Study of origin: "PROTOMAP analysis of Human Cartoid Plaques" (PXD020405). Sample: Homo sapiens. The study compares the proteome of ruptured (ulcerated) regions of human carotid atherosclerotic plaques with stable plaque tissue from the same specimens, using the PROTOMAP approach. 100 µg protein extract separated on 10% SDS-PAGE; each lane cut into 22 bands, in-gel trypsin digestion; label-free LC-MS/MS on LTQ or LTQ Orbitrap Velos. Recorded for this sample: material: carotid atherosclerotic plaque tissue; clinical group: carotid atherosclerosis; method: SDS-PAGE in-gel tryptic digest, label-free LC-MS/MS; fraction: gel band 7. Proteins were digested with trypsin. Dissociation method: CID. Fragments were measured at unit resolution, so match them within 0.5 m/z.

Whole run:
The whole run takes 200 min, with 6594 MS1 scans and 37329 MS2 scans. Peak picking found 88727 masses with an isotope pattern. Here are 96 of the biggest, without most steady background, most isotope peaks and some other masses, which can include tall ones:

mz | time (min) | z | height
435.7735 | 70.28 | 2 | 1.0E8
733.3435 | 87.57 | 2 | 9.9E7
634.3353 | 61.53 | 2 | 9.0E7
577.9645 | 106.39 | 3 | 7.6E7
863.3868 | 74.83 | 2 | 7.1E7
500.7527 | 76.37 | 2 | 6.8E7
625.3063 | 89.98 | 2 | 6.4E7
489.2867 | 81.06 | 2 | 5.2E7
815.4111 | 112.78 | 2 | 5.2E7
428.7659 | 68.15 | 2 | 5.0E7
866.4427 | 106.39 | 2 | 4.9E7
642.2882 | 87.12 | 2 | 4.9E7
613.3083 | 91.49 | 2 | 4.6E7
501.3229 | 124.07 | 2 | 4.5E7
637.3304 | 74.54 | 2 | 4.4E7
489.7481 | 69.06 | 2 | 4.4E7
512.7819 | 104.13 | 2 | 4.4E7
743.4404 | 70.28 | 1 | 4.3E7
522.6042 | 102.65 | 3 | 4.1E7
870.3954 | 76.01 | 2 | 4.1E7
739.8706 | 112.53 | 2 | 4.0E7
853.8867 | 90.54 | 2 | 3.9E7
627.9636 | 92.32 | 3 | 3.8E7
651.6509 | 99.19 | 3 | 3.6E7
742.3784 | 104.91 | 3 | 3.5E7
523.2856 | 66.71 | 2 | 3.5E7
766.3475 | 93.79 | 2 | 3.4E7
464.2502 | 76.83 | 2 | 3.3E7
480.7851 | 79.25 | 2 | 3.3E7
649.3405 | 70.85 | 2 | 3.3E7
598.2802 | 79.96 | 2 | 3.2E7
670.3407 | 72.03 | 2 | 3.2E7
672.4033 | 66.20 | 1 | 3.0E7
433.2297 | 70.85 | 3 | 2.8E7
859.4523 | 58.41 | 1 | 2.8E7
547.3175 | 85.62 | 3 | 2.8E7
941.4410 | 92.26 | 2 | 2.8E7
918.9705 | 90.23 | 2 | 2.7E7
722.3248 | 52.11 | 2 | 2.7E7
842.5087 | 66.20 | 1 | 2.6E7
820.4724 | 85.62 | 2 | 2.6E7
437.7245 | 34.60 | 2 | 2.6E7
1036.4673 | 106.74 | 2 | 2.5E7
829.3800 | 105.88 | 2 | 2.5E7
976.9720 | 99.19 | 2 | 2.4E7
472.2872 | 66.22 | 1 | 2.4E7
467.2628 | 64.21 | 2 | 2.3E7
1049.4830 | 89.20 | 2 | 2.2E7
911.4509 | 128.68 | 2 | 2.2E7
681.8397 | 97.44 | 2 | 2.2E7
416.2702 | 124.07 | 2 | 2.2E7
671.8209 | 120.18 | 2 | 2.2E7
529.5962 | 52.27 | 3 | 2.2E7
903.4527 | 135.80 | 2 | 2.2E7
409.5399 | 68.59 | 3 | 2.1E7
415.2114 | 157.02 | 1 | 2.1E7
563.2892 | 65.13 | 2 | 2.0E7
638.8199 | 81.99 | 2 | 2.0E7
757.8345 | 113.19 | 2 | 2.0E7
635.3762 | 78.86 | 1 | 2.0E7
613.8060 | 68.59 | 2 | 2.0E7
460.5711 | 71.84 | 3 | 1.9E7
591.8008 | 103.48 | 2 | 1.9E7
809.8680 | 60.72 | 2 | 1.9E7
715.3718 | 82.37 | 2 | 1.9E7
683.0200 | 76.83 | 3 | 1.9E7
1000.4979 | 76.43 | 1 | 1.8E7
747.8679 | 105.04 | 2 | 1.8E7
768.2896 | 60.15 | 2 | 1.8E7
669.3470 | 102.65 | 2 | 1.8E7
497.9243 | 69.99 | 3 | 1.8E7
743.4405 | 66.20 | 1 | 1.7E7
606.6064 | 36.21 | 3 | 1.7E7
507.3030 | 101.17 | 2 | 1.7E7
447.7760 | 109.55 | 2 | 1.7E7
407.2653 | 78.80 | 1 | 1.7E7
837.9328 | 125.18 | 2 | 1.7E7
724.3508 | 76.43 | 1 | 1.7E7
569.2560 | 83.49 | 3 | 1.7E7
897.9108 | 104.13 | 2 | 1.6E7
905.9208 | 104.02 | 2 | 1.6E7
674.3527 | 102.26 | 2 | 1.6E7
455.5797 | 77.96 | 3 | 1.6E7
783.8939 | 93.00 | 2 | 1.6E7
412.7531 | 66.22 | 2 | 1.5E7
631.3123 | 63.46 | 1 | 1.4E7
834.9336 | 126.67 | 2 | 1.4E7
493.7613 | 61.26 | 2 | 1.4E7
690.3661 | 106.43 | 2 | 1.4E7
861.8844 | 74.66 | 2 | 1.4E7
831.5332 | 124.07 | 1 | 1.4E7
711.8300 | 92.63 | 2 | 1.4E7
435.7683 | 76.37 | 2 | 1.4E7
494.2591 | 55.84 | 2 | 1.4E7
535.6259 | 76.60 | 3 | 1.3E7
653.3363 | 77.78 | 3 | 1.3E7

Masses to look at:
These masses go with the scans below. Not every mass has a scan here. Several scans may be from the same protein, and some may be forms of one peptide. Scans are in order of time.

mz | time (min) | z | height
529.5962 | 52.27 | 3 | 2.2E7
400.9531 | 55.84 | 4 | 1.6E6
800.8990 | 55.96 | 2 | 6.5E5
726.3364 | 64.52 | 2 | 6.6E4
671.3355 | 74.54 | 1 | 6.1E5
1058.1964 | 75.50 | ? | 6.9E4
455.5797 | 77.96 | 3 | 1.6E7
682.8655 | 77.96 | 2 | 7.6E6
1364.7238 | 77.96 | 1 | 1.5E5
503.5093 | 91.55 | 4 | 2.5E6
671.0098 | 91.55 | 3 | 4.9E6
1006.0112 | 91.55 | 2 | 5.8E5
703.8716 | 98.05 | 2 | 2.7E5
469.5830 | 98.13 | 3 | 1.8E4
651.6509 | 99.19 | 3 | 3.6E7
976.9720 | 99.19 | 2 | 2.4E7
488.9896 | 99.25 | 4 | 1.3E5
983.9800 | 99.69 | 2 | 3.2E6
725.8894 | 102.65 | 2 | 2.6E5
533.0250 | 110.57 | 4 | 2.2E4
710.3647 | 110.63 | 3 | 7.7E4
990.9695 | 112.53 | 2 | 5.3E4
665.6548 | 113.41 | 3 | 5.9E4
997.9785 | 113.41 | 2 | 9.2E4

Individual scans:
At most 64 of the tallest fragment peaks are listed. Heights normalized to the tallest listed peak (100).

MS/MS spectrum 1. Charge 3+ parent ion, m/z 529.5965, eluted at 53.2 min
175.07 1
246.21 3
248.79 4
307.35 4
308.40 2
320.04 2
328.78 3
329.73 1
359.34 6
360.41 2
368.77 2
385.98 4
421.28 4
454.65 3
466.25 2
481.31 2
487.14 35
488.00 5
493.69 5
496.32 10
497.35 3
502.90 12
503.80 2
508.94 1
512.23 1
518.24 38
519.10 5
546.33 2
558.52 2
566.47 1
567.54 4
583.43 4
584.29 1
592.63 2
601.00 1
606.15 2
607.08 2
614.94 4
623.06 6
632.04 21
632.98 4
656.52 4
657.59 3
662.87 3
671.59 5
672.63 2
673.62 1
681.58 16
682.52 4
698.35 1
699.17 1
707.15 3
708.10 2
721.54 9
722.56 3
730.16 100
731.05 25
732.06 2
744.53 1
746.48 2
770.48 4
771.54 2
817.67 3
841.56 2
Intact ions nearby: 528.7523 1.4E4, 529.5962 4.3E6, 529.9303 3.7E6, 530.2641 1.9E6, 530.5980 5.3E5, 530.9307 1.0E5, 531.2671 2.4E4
Explained peaks: 246.21 -> y2, 359.34 -> y3, 496.32 -> y4, 248.79 -> y4 2+, 656.52 -> y5, 328.78 -> y5 2+, 770.48 -> y6, 385.98 -> y6 2+, 421.28 -> y7 2+, 502.90 -> y8 2+, 567.54 -> y9 2+, 632.04 -> y10 2+, 681.58 -> y11 2+, 730.16 -> y12 2+, 487.14 -> y12 3+, 583.43 -> b5, 746.48 -> b6, 614.94 -> b10 2+, 671.59 -> b11 2+, 707.15 -> b12 2+, 307.35 -> b3-H2O, 360.41 -> y3 13C, 497.35 -> y4 13C, 584.29 -> b5 13C, 771.54 -> y6 13C
Proposed peptides:
- KPVEEYANC(cam)HLAR 99%
Protein: Serotransferrin (TF, P02787)

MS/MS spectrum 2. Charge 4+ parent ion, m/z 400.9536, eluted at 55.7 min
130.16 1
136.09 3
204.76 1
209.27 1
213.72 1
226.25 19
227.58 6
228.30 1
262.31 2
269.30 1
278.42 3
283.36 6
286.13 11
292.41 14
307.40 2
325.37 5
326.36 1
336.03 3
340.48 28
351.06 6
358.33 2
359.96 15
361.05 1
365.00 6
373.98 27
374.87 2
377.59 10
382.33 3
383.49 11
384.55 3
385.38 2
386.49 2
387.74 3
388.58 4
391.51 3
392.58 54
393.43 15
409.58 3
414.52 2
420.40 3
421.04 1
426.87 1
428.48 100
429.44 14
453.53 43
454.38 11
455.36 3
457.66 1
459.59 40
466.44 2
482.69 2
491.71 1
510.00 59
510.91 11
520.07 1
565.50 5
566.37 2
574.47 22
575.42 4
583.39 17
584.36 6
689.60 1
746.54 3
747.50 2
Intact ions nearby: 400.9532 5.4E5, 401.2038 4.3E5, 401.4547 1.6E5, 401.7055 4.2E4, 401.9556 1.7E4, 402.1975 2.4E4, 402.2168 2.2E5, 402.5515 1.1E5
Against scan 1, this peptide measures about 14.02 Da heavier. Recurring here: that scan's b5 and b6. Moved by the same mass, divided by the ion's charge: that scan's y6 2+ to 392.58, y7 2+ to 428.48, y8 2+ to 510.00, y9 2+ to 574.47.
Explained peaks: 392.58 -> y6 2+, 428.48 -> y7 2+, 286.13 -> y7 3+, 510.00 -> y8 2+, 340.48 -> y8 3+, 574.47 -> y9 2+, 383.49 -> y9 3+, 459.59 -> y11 3+, 226.25 -> b2, 325.37 -> b3, 583.39 -> b5, 292.41 -> b5 2+, 746.54 -> b6, 373.98 -> b6 2+, 409.58 -> b7 2+, 136.09 -> immonium Y, 584.36 -> b5 13C, 747.50 -> b6 13C
Proposed peptides:
- KPVEEYANC(cam)HLAR(me) 75%
- something else 25%
Protein: Serotransferrin (TF, P02787), if the peptide is right

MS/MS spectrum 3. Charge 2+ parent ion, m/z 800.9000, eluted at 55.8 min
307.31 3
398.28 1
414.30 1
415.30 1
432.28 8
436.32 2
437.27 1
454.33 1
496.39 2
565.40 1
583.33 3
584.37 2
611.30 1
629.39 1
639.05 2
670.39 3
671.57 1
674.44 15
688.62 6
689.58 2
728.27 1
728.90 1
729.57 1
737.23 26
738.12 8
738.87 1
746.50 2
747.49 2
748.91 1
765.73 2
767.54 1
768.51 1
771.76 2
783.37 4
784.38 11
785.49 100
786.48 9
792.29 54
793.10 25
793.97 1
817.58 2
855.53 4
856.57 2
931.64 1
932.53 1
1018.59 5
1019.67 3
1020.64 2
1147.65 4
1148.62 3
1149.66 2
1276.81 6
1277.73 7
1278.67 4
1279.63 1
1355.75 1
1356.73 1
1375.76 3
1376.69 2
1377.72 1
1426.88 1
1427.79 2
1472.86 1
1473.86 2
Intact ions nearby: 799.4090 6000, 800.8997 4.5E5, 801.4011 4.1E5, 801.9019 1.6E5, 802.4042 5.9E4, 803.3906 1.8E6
Relative to scan 1, the neutral mass is about 14.02 Da heavier. Recurring here: scan 1's b5, b6 and y4. Moved by the same mass, divided by the ion's charge: that scan's y5 to 670.39, y6 to 784.38, y11 2+ to 688.62, y12 2+ to 737.23.
Explained peaks: 496.39 -> y4, 670.39 -> y5, 784.38 -> y6, 855.53 -> y7, 1018.59 -> y8, 1147.65 -> y9, 1276.81 -> y10, 1375.76 -> y11, 688.62 -> y11 2+, 737.23 -> y12 2+, 583.33 -> b5, 746.50 -> b6, 1355.75 -> b11, 307.31 -> b3-H2O, 792.29 -> parent-H2O 2+, 584.37 -> b5 13C, 671.57 -> y5 13C, 856.57 -> y7 13C, 1019.67 -> y8 13C, 1148.62 -> y9 13C, 1356.73 -> b11 13C, 1376.69 -> y11 13C
Proposed peptides:
- KPVEEYANC(pam)HLAR 90%
Protein: Serotransferrin (TF, P02787)

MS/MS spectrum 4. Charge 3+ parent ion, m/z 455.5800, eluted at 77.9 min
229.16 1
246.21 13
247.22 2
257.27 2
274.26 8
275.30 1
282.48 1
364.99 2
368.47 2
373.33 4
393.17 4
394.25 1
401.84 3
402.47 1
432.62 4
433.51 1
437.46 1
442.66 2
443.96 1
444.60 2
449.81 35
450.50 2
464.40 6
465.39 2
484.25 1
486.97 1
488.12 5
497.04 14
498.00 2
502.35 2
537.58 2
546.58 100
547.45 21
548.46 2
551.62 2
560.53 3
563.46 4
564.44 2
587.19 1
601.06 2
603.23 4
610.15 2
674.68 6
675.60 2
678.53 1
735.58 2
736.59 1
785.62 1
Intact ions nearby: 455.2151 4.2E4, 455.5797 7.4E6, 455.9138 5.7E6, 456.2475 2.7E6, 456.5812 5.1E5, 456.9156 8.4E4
Explained peaks: 464.40 -> y4, 563.46 -> y5, 735.58 -> y7, 432.62 -> y8 2+, 497.04 -> y9 2+, 546.58 -> y10 2+, 603.23 -> y11 2+, 274.26 -> b2, 373.33 -> b3, 401.84 -> b7 2+, 560.53 -> b10 2+, 601.06 -> b11-H2O 2+, 246.21 -> y2 or a2, 449.81 -> parent-H2O 3+, 465.39 -> y4 13C, 564.44 -> y5 13C, 736.59 -> y7 13C
Proposed peptides:
- C(cam)LVEKGDVAFVK 99%
Protein: Serotransferrin (TF, P02787)

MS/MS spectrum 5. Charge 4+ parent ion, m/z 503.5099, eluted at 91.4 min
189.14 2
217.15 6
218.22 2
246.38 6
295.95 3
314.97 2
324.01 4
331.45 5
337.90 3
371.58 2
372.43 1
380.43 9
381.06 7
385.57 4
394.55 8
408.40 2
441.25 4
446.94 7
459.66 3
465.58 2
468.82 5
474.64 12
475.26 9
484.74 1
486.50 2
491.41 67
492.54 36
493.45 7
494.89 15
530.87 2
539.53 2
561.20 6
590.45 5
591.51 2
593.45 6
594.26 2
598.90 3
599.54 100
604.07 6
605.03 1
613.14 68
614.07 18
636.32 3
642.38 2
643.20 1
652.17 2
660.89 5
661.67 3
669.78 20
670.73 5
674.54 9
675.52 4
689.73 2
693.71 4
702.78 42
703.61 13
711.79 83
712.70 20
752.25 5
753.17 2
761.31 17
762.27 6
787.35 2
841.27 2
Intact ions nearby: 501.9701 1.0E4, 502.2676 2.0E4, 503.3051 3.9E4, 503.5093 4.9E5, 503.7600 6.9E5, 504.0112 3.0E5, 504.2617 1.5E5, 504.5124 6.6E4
Explained peaks: 331.45 -> y3, 491.41 -> y4, 590.45 -> y5, 539.53 -> y9 2+, 613.14 -> y10 2+, 669.78 -> y11 2+, 217.15 -> b2, 711.79 -> b12 2+, 474.64 -> b12 3+, 761.31 -> b13 2+, 189.14 -> a2, 674.54 -> b6 or y6-NH3, 591.51 -> y5 13C
Proposed peptides:
- SETKDLLFRDDTVC(cam)LAK 99%
Protein: Serotransferrin (TF, P02787)

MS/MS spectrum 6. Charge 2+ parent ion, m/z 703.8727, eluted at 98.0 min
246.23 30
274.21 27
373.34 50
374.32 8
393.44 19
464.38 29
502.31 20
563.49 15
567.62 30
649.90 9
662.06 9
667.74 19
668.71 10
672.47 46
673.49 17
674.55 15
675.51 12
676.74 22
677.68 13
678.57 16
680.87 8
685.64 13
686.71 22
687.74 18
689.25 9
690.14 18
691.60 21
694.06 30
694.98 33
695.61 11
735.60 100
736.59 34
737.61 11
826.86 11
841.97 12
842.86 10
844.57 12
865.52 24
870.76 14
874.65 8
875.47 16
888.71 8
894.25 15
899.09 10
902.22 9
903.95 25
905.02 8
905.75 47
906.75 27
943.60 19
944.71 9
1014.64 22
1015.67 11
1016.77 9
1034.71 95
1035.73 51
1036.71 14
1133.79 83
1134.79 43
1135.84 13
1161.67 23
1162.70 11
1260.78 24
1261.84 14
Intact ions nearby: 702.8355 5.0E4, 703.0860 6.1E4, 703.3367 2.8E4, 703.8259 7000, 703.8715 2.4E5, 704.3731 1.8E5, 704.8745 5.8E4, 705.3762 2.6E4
Relative to scan 4, the neutral mass is about 42.01 Da heavier. Shared peaks include that scan's b2, b3, y4, y5 and y7. Shifted by that mass, divided by the ion's charge: scan 4's y10 2+ to 567.62.
Explained peaks: 393.44 -> y3, 464.38 -> y4, 563.49 -> y5, 678.57 -> y6, 735.60 -> y7, 905.75 -> y8, 1034.71 -> y9, 1133.79 -> y10, 567.62 -> y10 2+, 274.21 -> b2, 373.34 -> b3, 502.31 -> b4, 672.47 -> b5, 844.57 -> b7, 943.60 -> b8, 1014.64 -> b9, 1161.67 -> b10, 1260.78 -> b11, 888.71 -> y8-NH3, 246.23 -> a2 or y2, 694.98 -> parent-H2O 2+, 374.32 -> b3 13C, 673.49 -> b5 13C, 736.59 -> y7 13C, 906.75 -> y8 13C, 944.71 -> b8 13C, 1015.67 -> b9 13C, 1035.73 -> y9 13C, 1134.79 -> y10 13C, 1162.70 -> b10 13C, 1261.84 -> b11 13C
Proposed peptides:
- C(cam)LVEK(ac)GDVAFVK 90%
Protein: Serotransferrin (TF, P02787)

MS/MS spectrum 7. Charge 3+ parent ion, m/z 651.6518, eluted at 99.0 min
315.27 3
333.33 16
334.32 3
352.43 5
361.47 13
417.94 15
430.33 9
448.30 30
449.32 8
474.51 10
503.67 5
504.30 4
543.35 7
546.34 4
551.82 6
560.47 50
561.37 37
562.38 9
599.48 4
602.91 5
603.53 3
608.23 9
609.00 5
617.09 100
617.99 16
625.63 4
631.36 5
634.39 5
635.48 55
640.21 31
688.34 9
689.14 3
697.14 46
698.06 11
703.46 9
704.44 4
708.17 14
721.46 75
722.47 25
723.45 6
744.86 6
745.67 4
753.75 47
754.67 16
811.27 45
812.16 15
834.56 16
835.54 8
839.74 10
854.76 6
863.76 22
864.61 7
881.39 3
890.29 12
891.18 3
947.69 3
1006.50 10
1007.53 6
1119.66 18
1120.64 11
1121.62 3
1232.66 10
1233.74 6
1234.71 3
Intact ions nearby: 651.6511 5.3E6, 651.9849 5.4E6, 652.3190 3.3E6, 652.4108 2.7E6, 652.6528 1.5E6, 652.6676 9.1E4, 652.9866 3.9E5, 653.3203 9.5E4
Explained peaks: 333.33 -> y3, 448.30 -> y4, 561.37 -> y5, 721.46 -> y6, 361.47 -> y6 2+, 834.56 -> y7, 417.94 -> y7 2+, 947.69 -> y8, 474.51 -> y8 2+, 863.76 -> y14 2+, 599.48 -> b5, 1006.50 -> b8, 1119.66 -> b9, 560.47 -> b9 2+, 1232.66 -> b10, 617.09 -> b10 2+, 697.14 -> b11 2+, 753.75 -> b12 2+, 811.27 -> b13 2+, 839.74 -> b14 2+, 890.29 -> b15 2+, 315.27 -> y3-H2O, 430.33 -> y4-H2O, 543.35 -> y5-H2O, 703.46 -> y6-H2O, 449.32 -> y4 13C, 562.38 -> y5 13C, 722.47 -> y6 13C, 835.54 -> y7 13C, 1007.53 -> b8 13C, 1120.64 -> b9 13C, 1233.74 -> b10 13C
Proposed peptides:
- NLNEKDYELLC(cam)LDGTR 99%
Protein: Serotransferrin (TF, P02787)

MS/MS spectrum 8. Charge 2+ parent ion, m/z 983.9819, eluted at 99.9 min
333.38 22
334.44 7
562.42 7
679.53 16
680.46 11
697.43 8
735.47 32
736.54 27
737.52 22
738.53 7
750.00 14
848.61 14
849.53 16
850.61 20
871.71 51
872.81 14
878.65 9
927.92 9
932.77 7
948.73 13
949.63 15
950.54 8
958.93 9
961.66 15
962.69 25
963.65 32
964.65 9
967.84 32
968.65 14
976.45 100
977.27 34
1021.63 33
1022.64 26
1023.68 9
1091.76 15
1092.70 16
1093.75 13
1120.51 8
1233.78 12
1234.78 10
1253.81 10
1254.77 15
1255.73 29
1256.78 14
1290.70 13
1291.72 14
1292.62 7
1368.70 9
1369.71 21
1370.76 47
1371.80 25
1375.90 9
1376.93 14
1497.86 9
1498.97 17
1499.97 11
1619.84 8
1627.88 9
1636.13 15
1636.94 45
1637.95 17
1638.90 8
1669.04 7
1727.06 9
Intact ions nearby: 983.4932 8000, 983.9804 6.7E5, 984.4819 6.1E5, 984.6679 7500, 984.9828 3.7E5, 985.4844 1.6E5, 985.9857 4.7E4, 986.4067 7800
Explained peaks: 333.38 -> y3, 735.47 -> y6, 848.61 -> y7, 961.66 -> y8, 1253.81 -> y10, 1368.70 -> y11, 697.43 -> b6-NH3, 849.53 -> a7
Proposed peptides:
- NLNEKDYELLC(pam)LDGTR 40%
- something else 60%
Protein: Serotransferrin (TF, P02787), if the peptide is right

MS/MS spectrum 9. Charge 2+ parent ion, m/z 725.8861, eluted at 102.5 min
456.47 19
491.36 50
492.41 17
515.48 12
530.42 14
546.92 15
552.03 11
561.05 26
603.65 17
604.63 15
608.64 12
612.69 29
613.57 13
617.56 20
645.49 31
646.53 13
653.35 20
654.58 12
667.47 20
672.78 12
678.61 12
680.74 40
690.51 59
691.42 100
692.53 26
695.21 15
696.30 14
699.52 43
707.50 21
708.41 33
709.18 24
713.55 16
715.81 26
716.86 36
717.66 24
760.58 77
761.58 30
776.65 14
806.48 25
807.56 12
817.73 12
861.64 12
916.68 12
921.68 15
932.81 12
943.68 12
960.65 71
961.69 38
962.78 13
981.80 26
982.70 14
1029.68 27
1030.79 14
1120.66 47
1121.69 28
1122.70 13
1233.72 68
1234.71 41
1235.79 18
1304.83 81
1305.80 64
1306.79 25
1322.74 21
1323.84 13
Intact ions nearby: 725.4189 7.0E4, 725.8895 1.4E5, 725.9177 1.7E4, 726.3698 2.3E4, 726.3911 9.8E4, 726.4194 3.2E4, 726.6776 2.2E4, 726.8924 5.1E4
Explained peaks: 491.36 -> y4, 691.42 -> y6, 806.48 -> y7, 921.68 -> y8, 530.42 -> b4, 645.49 -> b5, 760.58 -> b6, 861.64 -> b7, 960.65 -> b8, 1120.66 -> b9, 1233.72 -> b10, 1304.83 -> b11, 943.68 -> b8-NH3, 617.56 -> a5 or b10 2+, 716.86 -> parent-H2O 2+, 492.41 -> y4 13C, 646.53 -> b5 13C, 692.53 -> y6 13C, 761.58 -> b6 13C, 807.56 -> y7 13C, 961.69 -> b8 13C, 1121.69 -> b9 13C, 1234.71 -> b10 13C, 1305.80 -> b11 13C
Proposed peptides:
- LLFRDDTVC(cam)LAK 90%
Protein: Serotransferrin (TF, P02787)

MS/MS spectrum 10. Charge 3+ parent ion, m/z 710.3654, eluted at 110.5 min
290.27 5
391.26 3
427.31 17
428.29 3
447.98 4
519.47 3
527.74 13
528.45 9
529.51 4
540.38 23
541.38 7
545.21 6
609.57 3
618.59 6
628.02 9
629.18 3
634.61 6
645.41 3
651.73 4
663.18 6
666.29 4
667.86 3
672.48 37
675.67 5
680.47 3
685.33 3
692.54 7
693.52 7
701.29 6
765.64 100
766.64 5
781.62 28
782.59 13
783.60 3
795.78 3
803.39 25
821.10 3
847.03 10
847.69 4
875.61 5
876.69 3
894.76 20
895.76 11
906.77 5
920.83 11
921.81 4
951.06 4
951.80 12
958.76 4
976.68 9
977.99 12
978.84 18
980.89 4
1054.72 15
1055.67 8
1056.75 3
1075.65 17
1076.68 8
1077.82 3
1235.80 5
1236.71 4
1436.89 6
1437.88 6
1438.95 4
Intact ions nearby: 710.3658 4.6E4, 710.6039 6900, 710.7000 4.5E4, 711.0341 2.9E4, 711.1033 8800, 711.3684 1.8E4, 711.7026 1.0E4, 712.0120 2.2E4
Explained peaks: 290.27 -> y2, 427.31 -> y3, 540.38 -> y4, 781.62 -> y6, 447.98 -> y7 2+, 1054.72 -> y8, 527.74 -> y8 2+, 628.02 -> y10 2+, 821.10 -> y13 2+, 951.06 -> y15 2+, 672.48 -> y16 3+, 645.41 -> b5, 875.61 -> b7, 976.68 -> b8, 1075.65 -> b9, 1235.80 -> b10, 618.59 -> b10 2+, 795.78 -> b13 2+, 920.83 -> b15 2+, 977.99 -> b16 2+, 692.54 -> y5-H2O, 693.52 -> y5-NH3, 894.76 -> y7 or y14 2+, 428.29 -> y3 13C, 541.38 -> y4 13C, 782.59 -> y6 13C, 1055.67 -> y8 13C, 1076.68 -> b9 13C, 1236.71 -> b10 13C
Proposed peptides:
- DLLFRDDTVC(cam)LAK(ac)LHDR 90%
Protein: Serotransferrin (TF, P02787)

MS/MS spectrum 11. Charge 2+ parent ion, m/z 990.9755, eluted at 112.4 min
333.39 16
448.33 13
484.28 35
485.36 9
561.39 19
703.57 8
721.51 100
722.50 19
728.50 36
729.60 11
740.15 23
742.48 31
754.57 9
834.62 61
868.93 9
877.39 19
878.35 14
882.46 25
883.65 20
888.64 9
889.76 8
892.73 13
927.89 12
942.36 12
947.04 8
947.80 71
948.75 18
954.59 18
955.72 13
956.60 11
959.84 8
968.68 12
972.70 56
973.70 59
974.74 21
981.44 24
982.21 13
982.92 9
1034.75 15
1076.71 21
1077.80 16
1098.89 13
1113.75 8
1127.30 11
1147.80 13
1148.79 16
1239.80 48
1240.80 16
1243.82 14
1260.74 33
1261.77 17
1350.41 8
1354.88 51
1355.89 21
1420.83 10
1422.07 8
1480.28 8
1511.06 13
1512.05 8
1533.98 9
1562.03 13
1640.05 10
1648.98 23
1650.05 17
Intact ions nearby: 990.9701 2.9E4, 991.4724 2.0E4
Compared with scan 7, this peptide measures about 28.00 Da heavier. Recurring here: scan 7's y3, y4, y5, y6, y7 and y8. Shifted by that mass: scan 7's b8 to 1034.75, b9 to 1147.80, b10 to 1260.74.
Explained peaks: 333.39 -> y3, 448.33 -> y4, 561.39 -> y5, 721.51 -> y6, 834.62 -> y7, 947.80 -> y8, 1076.71 -> y9, 1239.80 -> y10, 1354.88 -> y11, 1640.05 -> y13, 742.48 -> b6, 1034.75 -> b8, 1147.80 -> b9, 1260.74 -> b10, 1420.83 -> b11, 1533.98 -> b12, 1648.98 -> b13, 703.57 -> y6-H2O, 888.64 -> b7-NH3, 1243.82 -> b10-NH3, 722.50 -> y6 13C, 948.75 -> y8 13C, 1077.80 -> y9 13C, 1240.80 -> y10 13C, 1261.77 -> b10 13C, 1355.89 -> y11 13C, 1650.05 -> b13 13C
Proposed peptides:
- NLNEK(fo)DYELLC(cam)LDGTR 90%
Protein: Serotransferrin (TF, P02787)

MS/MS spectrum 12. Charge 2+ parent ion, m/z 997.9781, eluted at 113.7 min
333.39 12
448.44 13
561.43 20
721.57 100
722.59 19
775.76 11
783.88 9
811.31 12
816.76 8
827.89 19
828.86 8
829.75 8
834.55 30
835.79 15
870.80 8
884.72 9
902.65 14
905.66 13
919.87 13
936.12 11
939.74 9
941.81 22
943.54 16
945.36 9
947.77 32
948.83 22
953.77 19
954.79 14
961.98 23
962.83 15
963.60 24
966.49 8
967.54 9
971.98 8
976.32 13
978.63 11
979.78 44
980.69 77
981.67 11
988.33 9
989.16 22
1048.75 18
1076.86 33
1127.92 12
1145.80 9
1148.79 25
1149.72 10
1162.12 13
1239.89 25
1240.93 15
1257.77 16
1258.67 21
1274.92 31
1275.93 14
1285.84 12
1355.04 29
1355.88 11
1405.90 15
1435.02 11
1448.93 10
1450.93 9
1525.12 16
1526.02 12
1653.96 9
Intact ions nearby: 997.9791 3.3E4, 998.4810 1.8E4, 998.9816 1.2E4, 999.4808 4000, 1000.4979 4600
Compared with scan 7, the neutral mass is about 42.01 Da heavier. Shared peaks include scan 7's y3, y4, y5, y6, y7 and y8. Moved by the same mass, divided by the ion's charge: that scan's b8 to 1048.75, b10 to 1274.92, y14 2+ to 884.72.
Explained peaks: 333.39 -> y3, 448.44 -> y4, 561.43 -> y5, 721.57 -> y6, 834.55 -> y7, 947.77 -> y8, 1076.86 -> y9, 1239.89 -> y10, 1355.04 -> y11, 1525.12 -> y12, 1653.96 -> y13, 884.72 -> y14 2+, 1048.75 -> b8, 1274.92 -> b10, 1435.02 -> b11, 902.65 -> b7-NH3, 1257.77 -> b10-NH3, 989.16 -> parent-H2O 2+, 722.59 -> y6 13C, 948.83 -> y8 13C, 1240.93 -> y10 13C, 1275.93 -> b10 13C, 1355.88 -> y11 13C, 1526.02 -> y12 13C
Proposed peptides:
- NLNEK(ac)DYELLC(cam)LDGTR 90%
Protein: Serotransferrin (TF, P02787)

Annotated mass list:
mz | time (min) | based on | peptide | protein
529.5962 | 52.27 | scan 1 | KPVEEYANC(cam)HLAR | TF
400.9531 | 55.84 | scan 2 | KPVEEYANC(cam)HLAR(me) (uncertain) | TF, if the peptide is right
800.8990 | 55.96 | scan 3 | KPVEEYANC(pam)HLAR | TF
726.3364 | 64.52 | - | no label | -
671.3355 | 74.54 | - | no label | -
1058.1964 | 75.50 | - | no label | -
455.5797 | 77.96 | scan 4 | C(cam)LVEKGDVAFVK | TF
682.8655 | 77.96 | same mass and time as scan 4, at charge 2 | C(cam)LVEKGDVAFVK | TF
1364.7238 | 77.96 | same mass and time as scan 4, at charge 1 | C(cam)LVEKGDVAFVK | TF
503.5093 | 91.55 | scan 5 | SETKDLLFRDDTVC(cam)LAK | TF
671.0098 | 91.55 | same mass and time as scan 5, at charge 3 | SETKDLLFRDDTVC(cam)LAK | TF
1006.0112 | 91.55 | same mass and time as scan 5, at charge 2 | SETKDLLFRDDTVC(cam)LAK | TF
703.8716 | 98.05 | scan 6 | C(cam)LVEK(ac)GDVAFVK | TF
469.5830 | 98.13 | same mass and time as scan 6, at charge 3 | C(cam)LVEK(ac)GDVAFVK | TF
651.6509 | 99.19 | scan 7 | NLNEKDYELLC(cam)LDGTR | TF
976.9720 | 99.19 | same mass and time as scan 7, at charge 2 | NLNEKDYELLC(cam)LDGTR | TF
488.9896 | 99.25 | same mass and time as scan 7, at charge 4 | NLNEKDYELLC(cam)LDGTR | TF
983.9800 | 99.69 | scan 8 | NLNEKDYELLC(pam)LDGTR (only a guess) | TF, if the peptide is right
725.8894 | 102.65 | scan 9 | LLFRDDTVC(cam)LAK | TF
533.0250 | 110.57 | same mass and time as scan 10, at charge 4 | DLLFRDDTVC(cam)LAK(ac)LHDR | TF
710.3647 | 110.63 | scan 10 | DLLFRDDTVC(cam)LAK(ac)LHDR | TF
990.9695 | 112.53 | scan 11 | NLNEK(fo)DYELLC(cam)LDGTR | TF
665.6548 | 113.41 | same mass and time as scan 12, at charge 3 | NLNEK(ac)DYELLC(cam)LDGTR | TF
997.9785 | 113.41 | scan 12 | NLNEK(ac)DYELLC(cam)LDGTR | TF

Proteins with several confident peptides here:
- Scans 1, 3, 4, 5, 6, 7, 9, 10, 11 and 12: 6 peptides of Serotransferrin (TF, P02787). These scans cover residues 542-553, 572-600 and 643-663 of its 698 residues. Scans 2 and 8 may belong here too.